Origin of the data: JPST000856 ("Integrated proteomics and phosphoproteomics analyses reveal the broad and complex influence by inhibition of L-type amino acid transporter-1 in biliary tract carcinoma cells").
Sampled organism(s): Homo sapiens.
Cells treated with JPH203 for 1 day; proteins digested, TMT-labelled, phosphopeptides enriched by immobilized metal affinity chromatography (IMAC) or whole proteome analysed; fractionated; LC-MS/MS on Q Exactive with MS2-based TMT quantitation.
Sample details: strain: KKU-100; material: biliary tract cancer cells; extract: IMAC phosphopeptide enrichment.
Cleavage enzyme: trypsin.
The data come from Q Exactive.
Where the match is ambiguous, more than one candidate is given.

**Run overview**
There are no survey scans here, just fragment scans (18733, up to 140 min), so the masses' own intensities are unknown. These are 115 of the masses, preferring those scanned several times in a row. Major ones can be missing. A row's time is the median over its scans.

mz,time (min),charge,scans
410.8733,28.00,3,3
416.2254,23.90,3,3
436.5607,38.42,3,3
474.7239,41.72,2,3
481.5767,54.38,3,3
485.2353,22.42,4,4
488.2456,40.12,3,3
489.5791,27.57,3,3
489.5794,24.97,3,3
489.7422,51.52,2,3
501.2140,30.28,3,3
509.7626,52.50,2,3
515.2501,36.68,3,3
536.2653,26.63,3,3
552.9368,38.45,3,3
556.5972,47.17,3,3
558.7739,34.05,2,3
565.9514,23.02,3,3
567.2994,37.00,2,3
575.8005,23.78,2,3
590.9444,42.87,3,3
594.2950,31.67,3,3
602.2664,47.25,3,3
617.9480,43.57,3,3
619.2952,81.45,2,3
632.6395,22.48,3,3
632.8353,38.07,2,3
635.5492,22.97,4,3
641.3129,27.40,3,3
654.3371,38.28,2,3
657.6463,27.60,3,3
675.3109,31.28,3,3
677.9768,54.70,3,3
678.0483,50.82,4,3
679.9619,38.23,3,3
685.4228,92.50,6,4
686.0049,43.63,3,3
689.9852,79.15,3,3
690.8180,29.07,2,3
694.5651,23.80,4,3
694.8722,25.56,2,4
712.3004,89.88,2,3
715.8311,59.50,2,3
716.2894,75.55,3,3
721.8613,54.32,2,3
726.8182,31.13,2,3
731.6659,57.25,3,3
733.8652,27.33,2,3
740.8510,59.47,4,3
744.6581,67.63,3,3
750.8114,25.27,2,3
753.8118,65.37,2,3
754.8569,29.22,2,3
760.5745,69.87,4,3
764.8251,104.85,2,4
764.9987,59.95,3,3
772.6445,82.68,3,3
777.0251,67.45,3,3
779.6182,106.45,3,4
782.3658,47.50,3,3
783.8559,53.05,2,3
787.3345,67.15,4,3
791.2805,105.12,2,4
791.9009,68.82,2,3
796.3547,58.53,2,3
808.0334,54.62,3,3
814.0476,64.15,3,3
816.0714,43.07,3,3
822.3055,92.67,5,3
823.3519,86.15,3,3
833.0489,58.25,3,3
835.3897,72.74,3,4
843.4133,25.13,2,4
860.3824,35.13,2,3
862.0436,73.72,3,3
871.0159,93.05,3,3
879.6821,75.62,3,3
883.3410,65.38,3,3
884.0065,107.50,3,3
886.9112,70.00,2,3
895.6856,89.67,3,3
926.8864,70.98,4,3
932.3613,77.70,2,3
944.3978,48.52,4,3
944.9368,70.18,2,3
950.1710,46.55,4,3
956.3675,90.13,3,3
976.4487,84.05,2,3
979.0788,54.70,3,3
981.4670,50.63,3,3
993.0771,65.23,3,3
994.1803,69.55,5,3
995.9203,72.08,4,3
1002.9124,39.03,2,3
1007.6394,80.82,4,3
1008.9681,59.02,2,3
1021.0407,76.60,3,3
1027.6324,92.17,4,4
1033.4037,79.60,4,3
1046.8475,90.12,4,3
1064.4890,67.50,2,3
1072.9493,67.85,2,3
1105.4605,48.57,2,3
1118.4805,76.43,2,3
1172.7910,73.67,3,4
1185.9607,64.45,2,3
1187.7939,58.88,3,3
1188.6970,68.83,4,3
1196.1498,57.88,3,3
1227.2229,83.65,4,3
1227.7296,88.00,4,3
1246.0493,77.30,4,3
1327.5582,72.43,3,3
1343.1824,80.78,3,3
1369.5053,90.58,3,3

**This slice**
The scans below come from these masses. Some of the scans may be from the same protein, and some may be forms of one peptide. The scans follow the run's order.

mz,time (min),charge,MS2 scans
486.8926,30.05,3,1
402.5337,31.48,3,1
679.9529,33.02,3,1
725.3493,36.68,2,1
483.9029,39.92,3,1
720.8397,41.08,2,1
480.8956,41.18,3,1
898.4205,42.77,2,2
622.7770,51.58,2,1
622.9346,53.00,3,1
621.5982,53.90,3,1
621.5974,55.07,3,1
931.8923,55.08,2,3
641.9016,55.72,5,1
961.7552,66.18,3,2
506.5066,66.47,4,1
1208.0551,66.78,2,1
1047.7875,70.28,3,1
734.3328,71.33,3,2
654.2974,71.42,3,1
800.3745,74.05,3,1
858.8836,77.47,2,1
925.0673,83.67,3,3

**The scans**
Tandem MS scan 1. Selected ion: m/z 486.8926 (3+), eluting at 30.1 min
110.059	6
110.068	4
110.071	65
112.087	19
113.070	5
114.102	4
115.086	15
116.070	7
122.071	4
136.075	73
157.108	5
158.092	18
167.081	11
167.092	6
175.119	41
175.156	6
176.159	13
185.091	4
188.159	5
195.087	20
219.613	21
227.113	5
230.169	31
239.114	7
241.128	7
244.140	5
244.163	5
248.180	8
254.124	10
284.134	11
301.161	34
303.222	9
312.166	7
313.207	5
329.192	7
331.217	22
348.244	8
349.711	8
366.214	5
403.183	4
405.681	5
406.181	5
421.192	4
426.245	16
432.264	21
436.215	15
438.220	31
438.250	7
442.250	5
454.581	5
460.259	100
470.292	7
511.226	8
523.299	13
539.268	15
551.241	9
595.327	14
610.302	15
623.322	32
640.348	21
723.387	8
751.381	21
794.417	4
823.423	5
Suggested sequence: (tmt)-TEYQATHGS(ph)R, probability 98%
Protein: Isoform 2 of Band 4.1-like protein 4B (EPB41L4B, Q9H329-2) (or a close relative)
Fragment annotation: 460.259 b_2 | 136.075 imm. Y | 110.071 imm. H | 175.119 y_1 | 301.161 y_3-H3PO4 | 623.322 b_3 | 438.220 y_4-H3PO4 | 230.169 intact tag | 331.217 b_1 | 432.264 a_2 | 751.381 b_4 | 219.613 y_4-H3PO4^2 | 195.087 int HG | 112.087 imm. R-NH3 | 158.092 y_1-NH3 | 610.302 y_6-H3PO4 | 539.268 y_5-H3PO4 | 595.327 a_3 | 303.222 a_1 | 723.387 a_4 | 239.114 int TH | 167.092 int HG-CO | 442.250 b_2-H2O | 244.140 y_2-H3PO4 | 157.108 y_1-H2O

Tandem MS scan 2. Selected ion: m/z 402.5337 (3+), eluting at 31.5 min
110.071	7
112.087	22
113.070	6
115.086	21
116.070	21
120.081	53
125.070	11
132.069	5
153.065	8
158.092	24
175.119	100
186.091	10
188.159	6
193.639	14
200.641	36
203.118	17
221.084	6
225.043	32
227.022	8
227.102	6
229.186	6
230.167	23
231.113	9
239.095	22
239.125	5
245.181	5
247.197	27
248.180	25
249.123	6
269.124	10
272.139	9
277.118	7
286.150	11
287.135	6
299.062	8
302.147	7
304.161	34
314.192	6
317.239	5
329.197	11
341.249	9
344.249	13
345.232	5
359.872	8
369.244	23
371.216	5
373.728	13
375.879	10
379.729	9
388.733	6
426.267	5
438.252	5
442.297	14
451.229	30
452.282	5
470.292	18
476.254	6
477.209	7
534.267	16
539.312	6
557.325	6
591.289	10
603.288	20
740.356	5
Suggested sequence: (tmt)-RTST(ph)FER, probability 90% or (tmt)-RTS(ph)TFER, probability 5%
The fragments leave the site open.
Protein: Isoform 2 of Band 4.1-like protein 4B (EPB41L4B, Q9H329-2) (or a close relative)
Fragment annotation under the best match: 175.119 y_1 | 120.081 imm. F | 304.161 y_2 | 451.229 y_3 | 158.092 y_1-NH3 | 112.087 imm. R-NH3 | 470.292 b_2-NH3 | 534.267 y_4-H3PO4 | 193.639 b_1^2 | 286.150 y_2-H2O | 329.197 b_4-H3PO4^2 | 287.135 y_2-NH3 | 557.325 b_3-NH3

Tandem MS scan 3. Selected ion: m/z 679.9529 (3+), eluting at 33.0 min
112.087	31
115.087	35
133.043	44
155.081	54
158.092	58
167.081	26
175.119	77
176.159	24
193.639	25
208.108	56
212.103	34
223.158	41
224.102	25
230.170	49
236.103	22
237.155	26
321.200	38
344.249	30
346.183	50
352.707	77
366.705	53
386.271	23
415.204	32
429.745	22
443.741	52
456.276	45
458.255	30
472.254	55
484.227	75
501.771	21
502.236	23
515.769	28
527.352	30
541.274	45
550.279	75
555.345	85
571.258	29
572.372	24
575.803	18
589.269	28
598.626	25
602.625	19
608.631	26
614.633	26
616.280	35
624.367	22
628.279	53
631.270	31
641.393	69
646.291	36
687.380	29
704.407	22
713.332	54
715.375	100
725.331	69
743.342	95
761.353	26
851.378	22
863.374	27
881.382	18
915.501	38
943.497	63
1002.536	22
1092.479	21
Suggested sequence: (tmt)-RSVC(cam)PGGSS(ph)PGSSS(ph)GGGR, probability 95%
Protein: Ankyrin repeat domain-containing protein SOWAHC (SOWAHC, Q53LP3)
Fragment annotation: 715.375 b_4-NH3 | 743.342 y_9-H3PO4 | 555.345 b_3-NH3 | 175.119 y_1 | 550.279 b_9-H3PO4^2 | 943.497 b_7 | 158.092 y_1-NH3 | 208.108 y_5-H3PO4^2 | 472.254 b_7^2 | 155.081 int PG | 366.705 b_4^2 | 443.741 b_6^2 | 346.183 y_4 | 230.170 intact tag | 456.276 b_2-NH3 | 133.043 imm. C(cam) | 915.501 a_7 | 646.291 y_8-H3PO4 | 212.103 int PGG | 415.204 y_5-H3PO4 | 112.087 imm. R-NH3 | 589.269 y_7-H3PO4 | 515.769 b_8^2 | 237.155 b_2^2 | 193.639 b_1^2 | 572.372 b_3 | 386.271 b_1 | 502.236 y_6-H3PO4

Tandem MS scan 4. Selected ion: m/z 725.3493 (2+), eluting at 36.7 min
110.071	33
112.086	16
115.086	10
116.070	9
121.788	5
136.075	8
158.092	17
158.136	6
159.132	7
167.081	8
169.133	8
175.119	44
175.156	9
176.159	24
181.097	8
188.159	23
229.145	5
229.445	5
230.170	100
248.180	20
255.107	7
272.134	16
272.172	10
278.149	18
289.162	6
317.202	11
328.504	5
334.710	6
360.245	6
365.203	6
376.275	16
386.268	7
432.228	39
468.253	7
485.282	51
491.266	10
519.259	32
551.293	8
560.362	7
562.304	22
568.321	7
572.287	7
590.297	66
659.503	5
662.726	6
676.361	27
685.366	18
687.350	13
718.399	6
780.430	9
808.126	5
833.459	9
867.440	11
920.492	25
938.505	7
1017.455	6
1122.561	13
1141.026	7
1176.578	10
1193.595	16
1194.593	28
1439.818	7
Suggested sequence: (tmt)-SDSAPPT(ph)PVNR, probability 99%
Protein: Ral GTPase-activating protein subunit beta (RALGAPB, Q86X10)
Fragment annotation: 230.170 intact tag | 590.297 b_4 | 485.282 y_4 | 175.119 y_1 | 432.228 b_2 | 519.259 b_3 | 676.361 prec-H3PO4^2 | 920.492 y_9-H3PO4 | 562.304 a_4 | 158.092 y_1-NH3 | 112.086 imm. R-NH3 | 272.134 y_2-NH3 | 687.350 b_5 | 867.440 b_7-H3PO4 | 317.202 b_1 | 491.266 a_3 | 833.459 y_8-H3PO4 | 568.321 y_5-H3PO4 | 572.287 b_4-H2O | 468.253 y_4-NH3 | 289.162 y_2

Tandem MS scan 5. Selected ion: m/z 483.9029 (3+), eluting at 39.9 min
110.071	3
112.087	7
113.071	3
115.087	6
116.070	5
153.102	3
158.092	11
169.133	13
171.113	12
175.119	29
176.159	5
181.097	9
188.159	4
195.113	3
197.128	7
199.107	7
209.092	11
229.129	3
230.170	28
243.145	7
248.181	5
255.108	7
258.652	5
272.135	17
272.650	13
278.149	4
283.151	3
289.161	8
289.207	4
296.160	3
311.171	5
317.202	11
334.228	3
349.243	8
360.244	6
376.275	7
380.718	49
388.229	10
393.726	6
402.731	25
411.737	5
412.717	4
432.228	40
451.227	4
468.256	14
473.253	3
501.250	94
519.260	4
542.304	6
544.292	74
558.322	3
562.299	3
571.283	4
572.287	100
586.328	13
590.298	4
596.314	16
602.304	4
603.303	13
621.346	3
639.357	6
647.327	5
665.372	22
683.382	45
The same neutral mass as scan 4, at another charge, but 3 min later. A modification may sit on another residue here, which would move the fragments between the two sites. Shared peaks include scan 4's b_1, b_2, y_1 and y_2.
Suggested sequence: (tmt)-SDS(ph)APPTPVNR, probability 90% or (tmt)-SDSAPPT(ph)PVNR, probability 10%
The fragments leave the site open.
Protein: Ral GTPase-activating protein subunit beta (RALGAPB, Q86X10)
Fragment annotation under the best match: 572.287 b_4-H3PO4 | 501.250 b_3-H3PO4 | 683.382 y_6 | 432.228 b_2 | 175.119 y_1 | 230.170 intact tag | 665.372 y_6-H2O | 272.135 y_2-NH3 | 468.256 y_4-NH3 | 169.133 int PV-CO | 586.328 y_5 | 171.113 int PT-CO | 317.202 b_1 | 158.092 y_1-NH3 | 388.229 y_3 | 181.097 int PT-H2O | 289.161 y_2 | 197.128 int PV | 112.087 imm. R-NH3 | 243.145 y_4^2 | 199.107 int PT | 311.171 int PVN | 289.207 a_1 | 278.149 int PPT-H2O | 296.160 int PPT | 195.113 int PP

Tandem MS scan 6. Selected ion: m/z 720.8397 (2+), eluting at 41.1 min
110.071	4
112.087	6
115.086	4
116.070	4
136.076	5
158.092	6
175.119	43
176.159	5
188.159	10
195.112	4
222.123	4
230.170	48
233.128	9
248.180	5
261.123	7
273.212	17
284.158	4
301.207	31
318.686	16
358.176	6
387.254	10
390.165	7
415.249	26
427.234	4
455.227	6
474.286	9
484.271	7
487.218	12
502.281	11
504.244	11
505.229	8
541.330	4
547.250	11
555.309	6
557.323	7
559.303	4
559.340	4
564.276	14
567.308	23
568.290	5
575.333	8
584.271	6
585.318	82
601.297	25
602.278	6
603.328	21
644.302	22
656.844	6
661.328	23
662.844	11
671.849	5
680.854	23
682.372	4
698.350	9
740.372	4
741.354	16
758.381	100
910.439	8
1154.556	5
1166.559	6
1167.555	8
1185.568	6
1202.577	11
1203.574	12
Suggested sequence: (tmt)-ANST(ph)PPPYER, probability 95%
Protein: RNA-binding protein 14 (RBM14, Q96PK6)
Fragment annotation: 758.381 y_6 | 585.318 b_4-H3PO4 | 230.170 intact tag | 175.119 y_1 | 301.207 b_1 | 415.249 b_2 | 661.328 y_5 | 644.302 y_5-NH3 | 273.212 a_1 | 741.354 y_6-NH3 | 564.276 y_4 | 487.218 int PPYE | 502.281 b_3 | 547.250 y_4-NH3 | 387.254 a_2 | 474.286 a_3 | 233.128 int PY-CO | 390.165 int PYE | 261.123 int PY | 484.271 b_3-H2O | 584.271 int PPPYE | 112.087 imm. R-NH3 | 455.227 int PPPY | 158.092 y_1-NH3 | 358.176 int PPY | 671.849 prec-H3PO4^2 | 136.076 imm. Y | 195.112 int PP | 740.372 y_6-H2O | 682.372 b_5-H3PO4

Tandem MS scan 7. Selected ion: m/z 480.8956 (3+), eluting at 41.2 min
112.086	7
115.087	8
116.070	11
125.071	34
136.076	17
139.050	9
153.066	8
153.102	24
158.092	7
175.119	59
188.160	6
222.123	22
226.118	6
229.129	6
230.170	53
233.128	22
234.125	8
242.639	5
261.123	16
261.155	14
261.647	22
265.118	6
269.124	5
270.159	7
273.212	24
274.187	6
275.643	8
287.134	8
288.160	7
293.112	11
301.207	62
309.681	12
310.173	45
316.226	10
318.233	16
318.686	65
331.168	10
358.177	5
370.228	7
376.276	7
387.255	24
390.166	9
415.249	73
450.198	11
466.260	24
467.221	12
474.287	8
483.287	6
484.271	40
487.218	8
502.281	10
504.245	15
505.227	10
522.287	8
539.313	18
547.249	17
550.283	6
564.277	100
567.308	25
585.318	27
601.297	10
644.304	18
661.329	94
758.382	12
Same neutral mass as scan 6, in a different charge state and at about the same time. The peaks in common include scan 6's b_1, b_2, b_3, y_1, y_4, y_5 and y_6.
Suggested sequence: (tmt)-ANST(ph)PPPYER, probability 75% or (tmt)-ANS(ph)TPPPYER, probability 25%
The fragments leave the site open.
Protein: RNA-binding protein 14 (RBM14, Q96PK6)
Fragment annotation under the best match: 564.277 y_4 | 661.329 y_5 | 415.249 b_2 | 301.207 b_1 | 175.119 y_1 | 230.170 intact tag | 484.271 b_3-H2O | 585.318 b_4-H3PO4 | 387.255 a_2 | 273.212 a_1 | 233.128 int PY-CO | 644.304 y_5-NH3 | 547.249 y_4-NH3 | 136.076 imm. Y | 261.123 int PY | 758.382 y_6 | 467.221 y_3 | 293.112 int YE | 450.198 y_3-NH3 | 502.281 b_3 | 331.168 y_5^2 | 390.166 int PYE | 487.218 int PPYE | 474.287 a_3 | 287.134 y_2-NH3 | 158.092 y_1-NH3 | 112.086 imm. R-NH3 | 265.118 int YE-CO | 358.177 int PPY

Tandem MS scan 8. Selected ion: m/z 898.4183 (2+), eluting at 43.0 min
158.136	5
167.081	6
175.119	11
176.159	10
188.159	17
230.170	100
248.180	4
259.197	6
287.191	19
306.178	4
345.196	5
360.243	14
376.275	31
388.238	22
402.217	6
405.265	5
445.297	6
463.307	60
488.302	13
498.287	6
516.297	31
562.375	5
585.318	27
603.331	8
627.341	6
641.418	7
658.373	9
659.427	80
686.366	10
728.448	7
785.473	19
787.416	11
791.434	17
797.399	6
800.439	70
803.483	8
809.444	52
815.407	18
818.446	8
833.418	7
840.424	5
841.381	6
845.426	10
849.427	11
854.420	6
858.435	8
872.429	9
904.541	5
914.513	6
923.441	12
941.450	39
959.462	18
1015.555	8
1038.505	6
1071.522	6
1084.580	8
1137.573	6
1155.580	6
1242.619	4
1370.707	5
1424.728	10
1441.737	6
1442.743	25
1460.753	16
Suggested sequence: (tmt)-GTQST(ph)EGS(ph)PVSK(tmt), probability 55% or (tmt)-GTQS(ph)TEGS(ph)PVSK(tmt), probability 45%
The fragments leave the site open.
Protein: Protein FAM83D (FAM83D, Q9H4H8)
Fragment annotation under the best match: 230.170 intact tag | 659.427 y_4 | 463.307 y_2 | 516.297 b_3 | 376.275 y_1 | 585.318 b_4-H2O | 388.238 b_2 | 287.191 b_1 | 785.473 y_6-H3PO4 | 815.407 b_6-H3PO4 | 360.243 a_2 | 488.302 a_3 | 849.427 prec-H3PO4^2 | 686.366 b_5-H3PO4 | 872.429 b_7-H3PO4 | 603.331 b_4 | 641.418 y_4-H2O | 728.448 y_5-H3PO4 | 914.513 y_7-H3PO4 | 445.297 y_2-H2O | 498.287 b_3-H2O | 259.197 a_1 | 562.375 y_3

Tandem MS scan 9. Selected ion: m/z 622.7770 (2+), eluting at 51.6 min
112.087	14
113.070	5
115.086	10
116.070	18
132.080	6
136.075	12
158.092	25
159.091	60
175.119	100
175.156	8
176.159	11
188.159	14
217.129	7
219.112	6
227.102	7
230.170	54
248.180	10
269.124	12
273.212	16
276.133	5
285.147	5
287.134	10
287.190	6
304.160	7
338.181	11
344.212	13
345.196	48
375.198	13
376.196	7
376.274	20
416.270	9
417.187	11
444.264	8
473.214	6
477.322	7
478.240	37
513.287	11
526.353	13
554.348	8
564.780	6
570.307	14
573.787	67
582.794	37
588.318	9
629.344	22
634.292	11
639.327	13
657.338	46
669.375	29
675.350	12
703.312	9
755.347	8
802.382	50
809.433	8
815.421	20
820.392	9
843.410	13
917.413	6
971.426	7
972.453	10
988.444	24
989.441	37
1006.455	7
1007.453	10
Suggested sequence: (tmt)-DVS(ph)GSWER, probability 85% or (tmt)-DVSGS(ph)WER, probability 10%
The fragments leave the site open.
Protein: Reticulophagy regulator 3 (RETREG3, Q86VR2)
Fragment annotation under the best match: 175.119 y_1 | 573.787 prec-H3PO4^2 | 159.091 imm. W | 230.170 intact tag | 802.382 y_7-H3PO4 | 345.196 b_1 | 657.338 b_5-H3PO4 | 158.092 y_1-NH3 | 112.087 imm. R-NH3 | 570.307 b_4-H3PO4 | 843.410 b_6-H3PO4 | 513.287 b_3-H3PO4 | 634.292 y_5 | 972.453 b_7-H3PO4 | 287.134 y_2-NH3 | 703.312 y_6-H3PO4 | 416.270 a_2 | 444.264 b_2 | 304.160 y_2 | 473.214 y_3-NH3

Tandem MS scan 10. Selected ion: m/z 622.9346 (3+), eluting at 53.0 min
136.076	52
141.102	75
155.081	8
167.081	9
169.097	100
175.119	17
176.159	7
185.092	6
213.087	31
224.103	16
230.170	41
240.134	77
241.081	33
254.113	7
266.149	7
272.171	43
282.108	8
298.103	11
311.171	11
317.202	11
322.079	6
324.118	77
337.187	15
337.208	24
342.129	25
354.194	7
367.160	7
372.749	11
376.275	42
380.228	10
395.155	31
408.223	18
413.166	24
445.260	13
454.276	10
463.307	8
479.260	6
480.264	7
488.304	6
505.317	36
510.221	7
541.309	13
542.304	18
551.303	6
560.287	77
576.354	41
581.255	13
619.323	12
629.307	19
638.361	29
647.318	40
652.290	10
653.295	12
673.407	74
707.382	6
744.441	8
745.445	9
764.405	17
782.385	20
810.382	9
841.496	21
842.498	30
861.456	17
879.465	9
Suggested sequence: (tmt)-SQDSYPGS(ph)PSLS(ph)PR, probability 80% or (tmt)-SQDSY(ph)PGSPSLS(ph)PR, probability 10%
The fragments leave the site open.
Protein: Ran-binding protein 10 (RANBP10, Q6VN20)
Fragment annotation under the best match: 560.287 b_3 | 136.076 imm. Y | 272.171 y_2 | 230.170 intact tag | 647.318 b_4 | 638.361 y_6-H3PO4 | 782.385 a_5 | 629.307 b_4-H2O | 175.119 y_1 | 541.309 y_5-H3PO4 | 445.260 b_2 | 619.323 a_4 | 317.202 b_1 | 454.276 y_4-H3PO4 | 810.382 b_5 | 322.079 int PGS(ph)

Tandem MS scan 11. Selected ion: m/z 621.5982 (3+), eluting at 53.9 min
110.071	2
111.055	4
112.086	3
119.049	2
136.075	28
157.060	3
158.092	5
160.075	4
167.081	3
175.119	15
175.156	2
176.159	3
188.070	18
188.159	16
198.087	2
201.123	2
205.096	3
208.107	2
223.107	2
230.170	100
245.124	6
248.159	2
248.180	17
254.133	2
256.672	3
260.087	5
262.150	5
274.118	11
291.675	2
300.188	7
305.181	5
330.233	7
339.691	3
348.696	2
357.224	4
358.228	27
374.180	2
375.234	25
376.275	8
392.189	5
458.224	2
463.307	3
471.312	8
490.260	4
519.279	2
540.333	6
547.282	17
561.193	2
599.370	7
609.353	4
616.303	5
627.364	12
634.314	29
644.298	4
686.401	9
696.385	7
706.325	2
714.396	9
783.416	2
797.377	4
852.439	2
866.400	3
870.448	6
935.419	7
Suggested sequence: (tmt)-QLS(ph)SSSS(ph)YSGDISR, probability 45% or (tmt)-QLS(ph)SSS(ph)SYSGDISR, probability 20% or (tmt)-QLSS(ph)SSS(ph)YSGDISR, probability 10% or (tmt)-QLSSS(ph)SS(ph)YSGDISR, probability 5% or none of these, probability 20%
The fragments leave the site open.
Protein: Multidrug resistance-associated protein 1 (ABCC1, P33527)
Fragment annotation under the best match: 230.170 intact tag | 634.314 y_6 | 136.075 imm. Y | 358.228 b_1 | 375.234 y_3 | 547.282 y_5 | 175.119 y_1 | 627.364 b_4-H3PO4 | 714.396 b_5-H3PO4 | 471.312 b_2 | 330.233 a_1 | 245.124 y_2-NH3 | 540.333 b_3-H3PO4 | 158.092 y_1-NH3 | 262.150 y_2 | 616.303 y_6-H2O | 260.087 int SGD | 357.224 y_3-H2O | 797.377 y_7 | 490.260 y_4 | 866.400 y_8-H3PO4 | 112.086 imm. R-NH3 | 201.123 int IS

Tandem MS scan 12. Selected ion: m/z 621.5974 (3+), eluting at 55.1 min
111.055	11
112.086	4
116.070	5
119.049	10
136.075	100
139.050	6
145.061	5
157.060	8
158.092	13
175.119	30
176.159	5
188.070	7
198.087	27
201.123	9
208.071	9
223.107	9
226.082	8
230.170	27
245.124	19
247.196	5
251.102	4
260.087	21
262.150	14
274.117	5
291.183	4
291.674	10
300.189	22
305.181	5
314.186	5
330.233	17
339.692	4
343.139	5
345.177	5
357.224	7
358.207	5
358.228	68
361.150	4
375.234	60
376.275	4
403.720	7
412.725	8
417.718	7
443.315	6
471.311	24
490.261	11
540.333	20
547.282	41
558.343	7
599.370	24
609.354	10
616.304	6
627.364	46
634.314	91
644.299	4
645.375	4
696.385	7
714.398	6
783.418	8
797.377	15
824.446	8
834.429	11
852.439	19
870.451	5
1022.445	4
Suggested sequence: (tmt)-QLSS(ph)SSS(ph)YSGDISR, probability 25% or (tmt)-QLSSS(ph)S(ph)SYSGDISR, probability 20% or (tmt)-QLSS(ph)SS(ph)SYSGDISR, probability 15% or (tmt)-QLSSS(ph)SS(ph)YSGDISR, probability 15% or none of these, probability 25%
The fragments leave the site open.
Protein: Multidrug resistance-associated protein 1 (ABCC1, P33527), if the peptide is right
Fragment annotation under the best match: 136.075 imm. Y | 634.314 y_6 | 358.228 b_1 | 375.234 y_3 | 627.364 b_4-H3PO4 | 547.282 y_5 | 175.119 y_1 | 230.170 intact tag | 471.311 b_2 | 260.087 int SGD | 540.333 b_3-H2O | 245.124 y_2-NH3 | 330.233 a_1 | 797.377 y_7 | 262.150 y_2 | 158.092 y_1-NH3 | 490.261 y_4 | 223.107 int YS-CO | 201.123 int LS | 357.224 y_3-H2O | 558.343 b_3 | 443.315 a_2 | 616.304 y_6-H2O | 714.398 b_5-H3PO4 | 145.061 int SG | 358.207 y_3-NH3 | 112.086 imm. R-NH3 | 251.102 int YS

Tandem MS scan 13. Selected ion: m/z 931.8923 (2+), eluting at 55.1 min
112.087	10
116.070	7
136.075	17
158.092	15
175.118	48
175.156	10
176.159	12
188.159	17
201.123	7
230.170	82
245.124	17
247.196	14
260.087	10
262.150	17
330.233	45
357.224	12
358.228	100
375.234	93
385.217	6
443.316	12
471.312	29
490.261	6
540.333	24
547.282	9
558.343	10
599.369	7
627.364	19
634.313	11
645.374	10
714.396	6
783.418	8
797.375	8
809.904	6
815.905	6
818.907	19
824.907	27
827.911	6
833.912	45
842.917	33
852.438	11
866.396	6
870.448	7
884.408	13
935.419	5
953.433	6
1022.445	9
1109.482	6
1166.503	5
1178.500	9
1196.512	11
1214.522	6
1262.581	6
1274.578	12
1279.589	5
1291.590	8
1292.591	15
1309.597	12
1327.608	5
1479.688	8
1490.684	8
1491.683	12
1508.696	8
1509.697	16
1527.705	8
Suggested sequence: (tmt)-QLSSS(ph)S(ph)SYSGDISR, probability 75% or (tmt)-QLSSS(ph)SS(ph)YSGDISR, probability 10% or (tmt)-QLSS(ph)SS(ph)SYSGDISR, probability 10%
The fragments leave the site open.
Protein: Multidrug resistance-associated protein 1 (ABCC1, P33527)
Fragment annotation under the best match: 358.228 b_1 | 375.234 y_3 | 230.170 intact tag | 175.118 y_1 | 330.233 a_1 | 471.312 b_2 | 540.333 b_3-H2O | 627.364 b_4-H2O | 136.075 imm. Y | 245.124 y_2-NH3 | 262.150 y_2 | 158.092 y_1-NH3 | 884.408 y_8 | 443.316 a_2 | 357.224 y_3-H2O | 634.313 y_6 | 558.343 b_3 | 260.087 int SGD | 645.374 b_4 | 112.087 imm. R-NH3 | 547.282 y_5 | 797.375 y_7 | 201.123 int LS | 714.396 b_5-H3PO4 | 866.396 y_8-H2O | 953.433 y_9-H3PO4 | 490.261 y_4

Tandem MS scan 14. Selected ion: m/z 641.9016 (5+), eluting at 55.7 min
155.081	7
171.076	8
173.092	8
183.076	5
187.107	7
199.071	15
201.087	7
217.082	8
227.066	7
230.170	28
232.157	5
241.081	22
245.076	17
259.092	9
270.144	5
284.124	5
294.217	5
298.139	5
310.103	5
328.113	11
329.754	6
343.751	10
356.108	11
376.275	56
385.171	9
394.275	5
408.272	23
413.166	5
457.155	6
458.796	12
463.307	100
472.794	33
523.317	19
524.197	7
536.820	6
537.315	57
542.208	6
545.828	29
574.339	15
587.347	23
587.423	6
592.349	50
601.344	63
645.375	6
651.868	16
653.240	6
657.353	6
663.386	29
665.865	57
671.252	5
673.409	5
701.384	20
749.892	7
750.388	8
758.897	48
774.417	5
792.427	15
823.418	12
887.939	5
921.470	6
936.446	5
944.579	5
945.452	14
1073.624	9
Suggested sequence: (tmt)-K(tmt)VEEEQEADEEDVS(ph)EEEAESK(tmt), probability 99%
Protein: Thioredoxin-related transmembrane protein 1 (TMX1, Q9H3N1)
Fragment annotation: 463.307 y_2 | 601.344 b_6^2 | 665.865 b_7^2 | 537.315 b_5^2 | 376.275 y_1 | 592.349 y_3 | 758.897 b_9^2 | 472.794 b_4^2 | 663.386 y_4 | 230.170 intact tag | 408.272 b_3^2 | 241.081 int EE-H2O | 701.384 b_8^2 | 245.076 int DE | 792.427 y_5 | 574.339 y_3-H2O | 199.071 int ES-H2O | 945.452 b_12^2 | 823.418 b_10^2 | 343.751 b_2^2 | 1073.624 b_5 | 259.092 int EE | 173.092 int EA-CO | 217.082 int ES | 750.388 b_9-NH3^2 | 201.087 int EA | 227.066 int DE-H2O | 749.892 b_9-H2O^2 | 587.423 b_1 | 657.353 b_7-NH3^2 | 921.470 y_6 | 645.375 y_4-H2O | 887.939 b_11^2 | 774.417 y_5-H2O | 183.076 int EA-H2O | 936.446 b_12-H2O^2 | 294.217 b_1^2 | 232.157 y_2^2 | 944.579 b_4

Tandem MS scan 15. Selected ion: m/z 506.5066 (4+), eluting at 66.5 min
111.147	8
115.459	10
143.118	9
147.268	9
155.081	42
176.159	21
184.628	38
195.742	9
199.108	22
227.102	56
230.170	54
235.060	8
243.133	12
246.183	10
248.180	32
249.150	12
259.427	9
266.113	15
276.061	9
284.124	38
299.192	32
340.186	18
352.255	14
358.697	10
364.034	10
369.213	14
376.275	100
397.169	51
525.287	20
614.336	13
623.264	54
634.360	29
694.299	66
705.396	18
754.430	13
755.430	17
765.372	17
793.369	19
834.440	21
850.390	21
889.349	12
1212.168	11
Suggested sequence: (tmt)-S(ph)PEAVGPELEAEEK(tmt), probability 99%
Protein: PWWP domain-containing protein 2A (PWWP2A, Q96N64)
Fragment annotation: 376.275 y_1 | 694.299 b_4 | 623.264 b_3 | 230.170 intact tag | 397.169 b_1 | 284.124 int GPE | 634.360 y_3 | 850.390 b_6 | 834.440 y_5 | 525.287 b_3-H3PO4 | 793.369 b_5 | 705.396 y_4 | 340.186 int PEL | 765.372 a_5 | 266.113 int GPE-H2O

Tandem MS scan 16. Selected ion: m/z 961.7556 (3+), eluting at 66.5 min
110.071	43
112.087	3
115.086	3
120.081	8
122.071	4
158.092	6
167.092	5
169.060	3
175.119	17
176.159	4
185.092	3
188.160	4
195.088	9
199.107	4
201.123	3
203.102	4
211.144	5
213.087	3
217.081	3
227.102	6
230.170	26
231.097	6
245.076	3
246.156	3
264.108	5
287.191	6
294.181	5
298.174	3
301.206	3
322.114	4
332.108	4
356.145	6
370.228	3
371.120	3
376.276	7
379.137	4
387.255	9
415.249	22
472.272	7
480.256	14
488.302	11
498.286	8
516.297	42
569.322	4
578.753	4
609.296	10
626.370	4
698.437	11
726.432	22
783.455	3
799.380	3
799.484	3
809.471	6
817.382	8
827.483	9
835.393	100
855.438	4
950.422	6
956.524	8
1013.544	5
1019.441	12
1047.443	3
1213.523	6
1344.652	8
Suggested sequence: (tmt)-GQTPLTEGSEDLDGHS(ph)DPEESFAR, probability 99%
Protein: Reticulophagy regulator 3 (RETREG3, Q86VR2)
Fragment annotation: 835.393 y_7 | 110.071 imm. H | 516.297 b_3 | 230.170 intact tag | 726.432 b_5 | 415.249 b_2 | 175.119 y_1 | 480.256 y_4 | 1019.441 y_9-H3PO4 | 488.302 a_3 | 698.437 a_5 | 609.296 y_5 | 387.255 a_2 | 195.088 int GH | 827.483 b_6 | 498.286 b_3-H2O | 120.081 imm. F | 1344.652 b_11 | 817.382 y_7-H2O | 956.524 b_7 | 356.145 int PEE | 950.422 y_8 | 227.102 int PE | 287.191 b_1 | 231.097 int TE | 809.471 b_6-H2O | 1213.523 y_11-H3PO4 | 158.092 y_1-NH3 | 167.092 int GH-CO | 1013.544 b_8 | 211.144 int PL | 332.108 int SED | 199.107 int TP | 578.753 y_10-H3PO4^2 | 203.102 int TE-CO | 112.087 imm. R-NH3 | 246.156 y_2 | 217.081 int SE | 799.484 a_6 | 185.092 int DP-CO | 245.076 int ED | 213.087 int DP

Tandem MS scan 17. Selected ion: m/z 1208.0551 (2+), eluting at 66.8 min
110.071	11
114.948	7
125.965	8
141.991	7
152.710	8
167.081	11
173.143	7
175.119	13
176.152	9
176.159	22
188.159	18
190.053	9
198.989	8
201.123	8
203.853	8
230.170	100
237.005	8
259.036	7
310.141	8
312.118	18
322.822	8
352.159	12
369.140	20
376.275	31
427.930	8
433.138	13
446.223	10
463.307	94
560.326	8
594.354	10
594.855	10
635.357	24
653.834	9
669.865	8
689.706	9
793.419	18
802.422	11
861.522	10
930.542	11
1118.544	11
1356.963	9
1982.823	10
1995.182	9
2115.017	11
Suggested sequence: (ac)-M(ox)EGGLADGEPDRTS(ph)LLGDSK(tmt), probability 65% or (ac)-M(ox)EGGLADGEPDRT(ph)SLLGDSK(tmt), probability 20%
The fragments leave the site open.
Protein: Oxysterol-binding protein-related protein 8 (OSBPL8, Q9BZF1)
Fragment annotation under the best match: 230.170 intact tag | 463.307 y_2 | 376.275 y_1 | 635.357 y_4 | 369.140 b_4-CH4SO | 793.419 y_13-H3PO4^2 | 312.118 b_3-CH4SO | 433.138 b_4 | 930.542 y_7-H3PO4 | 861.522 y_6 | 190.053 b_1 | 560.326 y_3-H2O

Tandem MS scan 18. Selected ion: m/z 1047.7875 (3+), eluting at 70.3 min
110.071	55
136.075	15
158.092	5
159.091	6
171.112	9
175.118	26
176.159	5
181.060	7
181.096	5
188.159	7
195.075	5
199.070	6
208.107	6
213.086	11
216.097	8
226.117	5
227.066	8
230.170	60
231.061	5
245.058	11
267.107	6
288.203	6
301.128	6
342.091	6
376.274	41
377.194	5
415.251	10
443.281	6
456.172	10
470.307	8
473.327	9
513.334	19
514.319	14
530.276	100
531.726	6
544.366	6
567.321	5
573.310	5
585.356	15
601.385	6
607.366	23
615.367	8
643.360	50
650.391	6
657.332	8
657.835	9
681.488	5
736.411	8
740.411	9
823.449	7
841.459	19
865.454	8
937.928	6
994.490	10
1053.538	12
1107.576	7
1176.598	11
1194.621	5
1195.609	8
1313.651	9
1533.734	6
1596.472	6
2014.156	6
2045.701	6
Suggested sequence: (tmt)-GQDLPTPDQDNGY(ph)HSLEEEHS(ph)LLR as its M+2 isotope, probability 80% or (tmt)-GQDLPTPDQDNGYHS(ph)LEEEHS(ph)LLR as its M+2 isotope, probability 15%
The fragments leave the site open.
Protein: Protein phosphatase 1 regulatory subunit 15B (PPP1R15B, Q5SWA1)
Fragment annotation under the best match: 530.276 b_3 | 230.170 intact tag | 110.071 imm. H | 643.360 b_4 | 175.118 y_1 | 607.366 y_5-H3PO4 | 841.459 b_6 | 136.075 imm. Y | 1053.538 b_8 | 213.086 int PD | 415.251 b_2 | 994.490 y_8-H3PO4 | 456.172 int PDQD | 740.411 b_5 | 736.411 y_6-H3PO4 | 865.454 y_7-H3PO4 | 470.307 y_4-H3PO4 | 615.367 a_4 | 823.449 b_6-H2O | 1107.576 y_9-H3PO4 | 267.107 int EH | 288.203 y_2 | 158.092 y_1-NH3

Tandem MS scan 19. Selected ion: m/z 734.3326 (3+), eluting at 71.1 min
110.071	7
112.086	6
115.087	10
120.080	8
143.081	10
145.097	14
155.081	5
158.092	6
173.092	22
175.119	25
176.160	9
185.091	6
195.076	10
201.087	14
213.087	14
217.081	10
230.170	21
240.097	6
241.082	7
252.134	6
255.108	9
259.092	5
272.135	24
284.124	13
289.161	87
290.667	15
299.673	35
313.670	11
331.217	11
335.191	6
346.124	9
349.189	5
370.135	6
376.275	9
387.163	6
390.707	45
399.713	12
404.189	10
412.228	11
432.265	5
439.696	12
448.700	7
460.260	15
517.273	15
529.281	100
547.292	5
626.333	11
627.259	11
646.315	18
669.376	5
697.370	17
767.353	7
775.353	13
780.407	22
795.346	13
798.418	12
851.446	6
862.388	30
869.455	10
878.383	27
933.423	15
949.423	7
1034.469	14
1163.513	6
Suggested sequence: (tmt)-TES(ph)PATAAETASEELDNR, probability 99%
Protein: Structural maintenance of chromosomes protein 4 (SMC4, Q9NTJ3)
Fragment annotation: 529.281 b_3-H3PO4 | 289.161 y_2 | 862.388 y_7 | 878.383 b_6-H2O | 175.119 y_1 | 272.135 y_2-NH3 | 173.092 int AT | 230.170 intact tag | 646.315 y_5 | 697.370 b_5-H3PO4 | 933.423 y_8 | 460.260 b_2 | 517.273 y_4 | 201.087 int AE | 145.097 int AT-CO | 1034.469 y_9 | 775.353 y_6 | 795.346 b_5 | 798.418 b_6-H3PO4 | 627.259 b_3 | 331.217 b_1 | 626.333 b_4-H3PO4 | 143.081 int AA | 217.081 int SE | 869.455 b_7-H3PO4 | 115.087 int AA-CO | 404.189 y_3 | 346.124 int SEE | 767.353 a_5 | 949.423 b_7-H2O | 241.082 int EE-H2O | 1163.513 y_10 | 158.092 y_1-NH3 | 112.086 imm. R-NH3 | 387.163 y_3-NH3 | 432.265 a_2 | 259.092 int EE | 155.081 int AT-H2O

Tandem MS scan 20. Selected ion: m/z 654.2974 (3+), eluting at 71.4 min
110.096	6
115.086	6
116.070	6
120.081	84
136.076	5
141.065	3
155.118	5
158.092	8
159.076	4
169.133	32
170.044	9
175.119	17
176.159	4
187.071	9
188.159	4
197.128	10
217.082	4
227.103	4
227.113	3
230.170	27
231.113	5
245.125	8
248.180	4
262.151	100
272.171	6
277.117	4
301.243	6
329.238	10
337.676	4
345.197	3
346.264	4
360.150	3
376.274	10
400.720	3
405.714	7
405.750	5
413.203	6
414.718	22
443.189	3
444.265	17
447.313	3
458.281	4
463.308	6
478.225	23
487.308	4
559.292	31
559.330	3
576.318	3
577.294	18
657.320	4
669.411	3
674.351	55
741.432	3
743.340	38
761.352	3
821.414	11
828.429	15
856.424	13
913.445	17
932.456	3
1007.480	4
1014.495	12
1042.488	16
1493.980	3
Suggested sequence: (tmt)-VDDDS(ph)LGEFPVTNSR as its M+1 isotope, probability 30% or (tmt)-VDDDSLGEFPVT(ph)N(deam)SR, probability 20% or none of these, probability 50%
Protein: Zinc finger protein ubi-d4 (DPF2, Q92785), if the peptide is right
Fragment annotation under the best match: 262.151 y_2 | 120.081 imm. F | 743.340 b_5-H3PO4 | 169.133 int PV-CO | 559.292 b_3 | 230.170 intact tag | 175.119 y_1 | 913.445 b_7-H3PO4 | 444.265 b_2 | 1042.488 b_8-H3PO4 | 856.424 b_6-H3PO4 | 329.238 b_1 | 197.128 int PV | 187.071 int GE | 245.125 y_2-NH3 | 158.092 y_1-NH3 | 301.243 a_1 | 159.076 int GE-CO | 277.117 int EF

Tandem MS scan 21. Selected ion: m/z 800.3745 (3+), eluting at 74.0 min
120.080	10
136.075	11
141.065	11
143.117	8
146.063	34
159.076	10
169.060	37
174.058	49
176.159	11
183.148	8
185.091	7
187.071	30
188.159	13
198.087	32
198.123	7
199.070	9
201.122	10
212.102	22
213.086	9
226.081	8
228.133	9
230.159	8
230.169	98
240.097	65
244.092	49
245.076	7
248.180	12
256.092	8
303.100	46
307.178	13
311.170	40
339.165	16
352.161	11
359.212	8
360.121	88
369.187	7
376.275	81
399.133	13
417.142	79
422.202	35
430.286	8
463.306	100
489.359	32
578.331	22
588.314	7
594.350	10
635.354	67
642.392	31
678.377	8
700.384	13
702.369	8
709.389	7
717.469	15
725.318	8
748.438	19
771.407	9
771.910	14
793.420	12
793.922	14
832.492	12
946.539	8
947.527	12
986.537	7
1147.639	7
Suggested sequence: (ac)-MEGGLADGEPDRTS(ph)LLGDSK(tmt), probability 60% or (ac)-MEGGLADGEPDRT(ph)SLLGDSK(tmt), probability 40%
The fragments leave the site open.
Protein: Oxysterol-binding protein-related protein 8 (OSBPL8, Q9BZF1)
Fragment annotation under the best match: 463.306 y_2 | 230.169 intact tag | 360.121 b_3 | 376.275 y_1 | 417.142 b_4 | 635.354 y_4 | 244.092 int EGG | 174.058 b_1 | 303.100 b_2 | 169.060 int EG-H2O | 146.063 a_1 | 187.071 int EG | 578.331 y_3 | 748.438 y_5 | 793.922 y_13-H3PO4^2 M+1 | 700.384 y_11-H3PO4^2 | 399.133 b_4-H2O | 793.420 y_13-H3PO4^2 | 594.350 y_9-H3PO4^2 | 159.076 int EG-CO | 228.133 int GGL | 213.086 int PD | 226.081 int EGG-H2O | 369.187 int PDR | 185.091 int PD-CO

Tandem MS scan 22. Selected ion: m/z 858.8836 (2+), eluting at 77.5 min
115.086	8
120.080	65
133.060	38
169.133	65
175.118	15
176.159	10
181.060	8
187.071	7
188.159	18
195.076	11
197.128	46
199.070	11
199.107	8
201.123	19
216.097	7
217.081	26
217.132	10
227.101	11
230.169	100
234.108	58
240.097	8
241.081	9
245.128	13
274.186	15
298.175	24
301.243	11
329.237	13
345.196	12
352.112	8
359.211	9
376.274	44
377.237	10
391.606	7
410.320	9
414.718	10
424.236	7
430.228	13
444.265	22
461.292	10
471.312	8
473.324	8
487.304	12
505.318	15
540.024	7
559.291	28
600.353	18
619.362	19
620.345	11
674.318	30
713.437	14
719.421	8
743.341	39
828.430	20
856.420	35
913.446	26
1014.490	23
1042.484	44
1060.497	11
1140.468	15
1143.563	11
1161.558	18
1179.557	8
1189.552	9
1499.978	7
Suggested sequence: (tmt)-VDDDS(ph)LGEFPVTN, probability 99%
Protein: Zinc finger protein ubi-d4 (DPF2, Q92785)
Fragment annotation: 230.169 intact tag | 120.080 imm. F | 234.108 y_2 | 1042.484 b_8-H3PO4 | 743.341 b_5-H3PO4 | 133.060 y_1 | 856.420 b_6-H3PO4 | 674.318 b_4 | 559.291 b_3 | 913.446 b_7-H3PO4 | 217.081 y_2-NH3 | 298.175 int PVT | 444.265 b_2 | 1140.468 b_8 | 430.228 y_4 | 329.237 b_1 | 301.243 a_1 | 1060.497 y_10-H3PO4 | 1189.552 b_9-H3PO4 | 216.097 y_2-H2O

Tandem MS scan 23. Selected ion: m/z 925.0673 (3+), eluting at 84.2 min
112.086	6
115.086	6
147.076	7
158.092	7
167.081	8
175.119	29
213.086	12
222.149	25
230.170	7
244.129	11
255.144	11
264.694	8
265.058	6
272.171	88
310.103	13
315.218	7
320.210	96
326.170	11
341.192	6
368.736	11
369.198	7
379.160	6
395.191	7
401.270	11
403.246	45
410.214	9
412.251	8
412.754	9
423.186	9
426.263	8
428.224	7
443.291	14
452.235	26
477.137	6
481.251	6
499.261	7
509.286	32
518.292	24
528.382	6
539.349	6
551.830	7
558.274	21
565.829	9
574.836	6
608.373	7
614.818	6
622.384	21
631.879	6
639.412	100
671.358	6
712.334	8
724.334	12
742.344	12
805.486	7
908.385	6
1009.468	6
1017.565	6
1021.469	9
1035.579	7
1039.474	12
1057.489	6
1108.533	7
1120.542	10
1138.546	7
Suggested sequence: (tmt)-GRLT(ph)PS(ph)PDIIVLS(ph)DNEASS(ph)PR, probability 95%
Protein: Transcriptional repressor p66-beta (GATAD2B, Q8WXI9)
Fragment annotation: 639.412 b_4-H3PO4 | 320.210 b_4-H3PO4^2 | 272.171 y_2 | 175.119 y_1 | 452.235 b_6-H3PO4^2 | 222.149 b_2^2 | 558.274 b_8-H3PO4^2 | 443.291 b_2 | 213.086 int PD | 742.344 y_7-H3PO4 | 326.170 int PDI | 368.736 b_5-H3PO4^2 | 255.144 y_2-NH3 | 426.263 b_2-NH3 | 428.224 y_4-H3PO4 | 499.261 y_5-H3PO4 | 230.170 intact tag | 158.092 y_1-NH3 | 369.198 b_4^2 | 112.086 imm. R-NH3 | 671.358 b_10-H3PO4^2 | 528.382 a_3 | 477.137 int PS(ph)PD | 341.192 y_3-H3PO4 | 265.058 int PS(ph) | 614.818 b_9-H3PO4^2 | 539.349 b_3-NH3

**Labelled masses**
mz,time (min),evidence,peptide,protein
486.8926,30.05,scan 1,(tmt)-TEYQATHGS(ph)R,EPB41L4B (or a close relative)
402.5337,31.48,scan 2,(tmt)-RTST(ph)FER (site uncertain),EPB41L4B (or a close relative)
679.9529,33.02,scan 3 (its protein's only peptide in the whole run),(tmt)-RSVC(cam)PGGSS(ph)PGSSS(ph)GGGR,SOWAHC (rests on one peptide)
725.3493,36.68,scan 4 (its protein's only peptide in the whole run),(tmt)-SDSAPPT(ph)PVNR,RALGAPB (rests on one peptide)
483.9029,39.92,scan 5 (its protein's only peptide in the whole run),(tmt)-SDS(ph)APPTPVNR (site uncertain),RALGAPB (rests on one peptide)
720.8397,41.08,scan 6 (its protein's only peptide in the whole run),(tmt)-ANST(ph)PPPYER,RBM14 (rests on one peptide)
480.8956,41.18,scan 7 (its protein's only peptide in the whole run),(tmt)-ANST(ph)PPPYER (site uncertain),RBM14 (rests on one peptide)
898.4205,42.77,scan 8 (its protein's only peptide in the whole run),(tmt)-GTQST(ph)EGS(ph)PVSK(tmt) (site uncertain),FAM83D (rests on one peptide)
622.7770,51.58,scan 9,(tmt)-DVS(ph)GSWER (site uncertain),RETREG3
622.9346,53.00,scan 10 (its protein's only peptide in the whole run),(tmt)-SQDSYPGS(ph)PSLS(ph)PR (site uncertain),RANBP10 (rests on one peptide)
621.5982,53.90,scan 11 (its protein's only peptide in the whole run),(tmt)-QLS(ph)SSSS(ph)YSGDISR (site uncertain),ABCC1 (rests on one peptide)
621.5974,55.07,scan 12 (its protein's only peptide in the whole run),(tmt)-QLSS(ph)SSS(ph)YSGDISR (only a guess),"ABCC1, if the peptide is right (rests on one peptide)"
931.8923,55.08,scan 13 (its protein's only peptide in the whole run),(tmt)-QLSSS(ph)S(ph)SYSGDISR (site uncertain),ABCC1 (rests on one peptide)
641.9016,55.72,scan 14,(tmt)-K(tmt)VEEEQEADEEDVS(ph)EEEAESK(tmt),TMX1
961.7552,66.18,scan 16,(tmt)-GQTPLTEGSEDLDGHS(ph)DPEESFAR,RETREG3
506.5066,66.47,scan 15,(tmt)-S(ph)PEAVGPELEAEEK(tmt),PWWP2A
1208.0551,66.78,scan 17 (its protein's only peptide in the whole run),(ac)-M(ox)EGGLADGEPDRTS(ph)LLGDSK(tmt) (site uncertain),OSBPL8 (rests on one peptide)
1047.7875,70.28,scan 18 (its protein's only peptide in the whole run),(tmt)-GQDLPTPDQDNGY(ph)HSLEEEHS(ph)LLR as its M+2 isotope (site uncertain),PPP1R15B (rests on one peptide)
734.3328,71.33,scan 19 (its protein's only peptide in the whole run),(tmt)-TES(ph)PATAAETASEELDNR,SMC4 (rests on one peptide)
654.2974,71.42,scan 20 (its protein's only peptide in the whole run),(tmt)-VDDDS(ph)LGEFPVTNSR as its M+1 isotope (only a guess),"DPF2, if the peptide is right (rests on one peptide)"
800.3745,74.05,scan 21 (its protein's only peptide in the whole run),(ac)-MEGGLADGEPDRTS(ph)LLGDSK(tmt) (site uncertain),OSBPL8 (rests on one peptide)
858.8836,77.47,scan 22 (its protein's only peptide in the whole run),(tmt)-VDDDS(ph)LGEFPVTN,DPF2 (rests on one peptide)
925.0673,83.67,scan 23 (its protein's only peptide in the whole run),(tmt)-GRLT(ph)PS(ph)PDIIVLS(ph)DNEASS(ph)PR,GATAD2B (rests on one peptide)

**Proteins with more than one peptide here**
- Scans 1 and 2: 2 peptides of Isoform 2 of Band 4.1-like protein 4B (EPB41L4B, Q9H329-2). These scans cover residues 393-402 and 405-411 of its 518 residues. Each could also come from a close relative.
- Scans 9 and 16: 2 peptides of Reticulophagy regulator 3 (RETREG3, Q86VR2). These scans cover residues 24-31 and 305-328 of its 466 residues.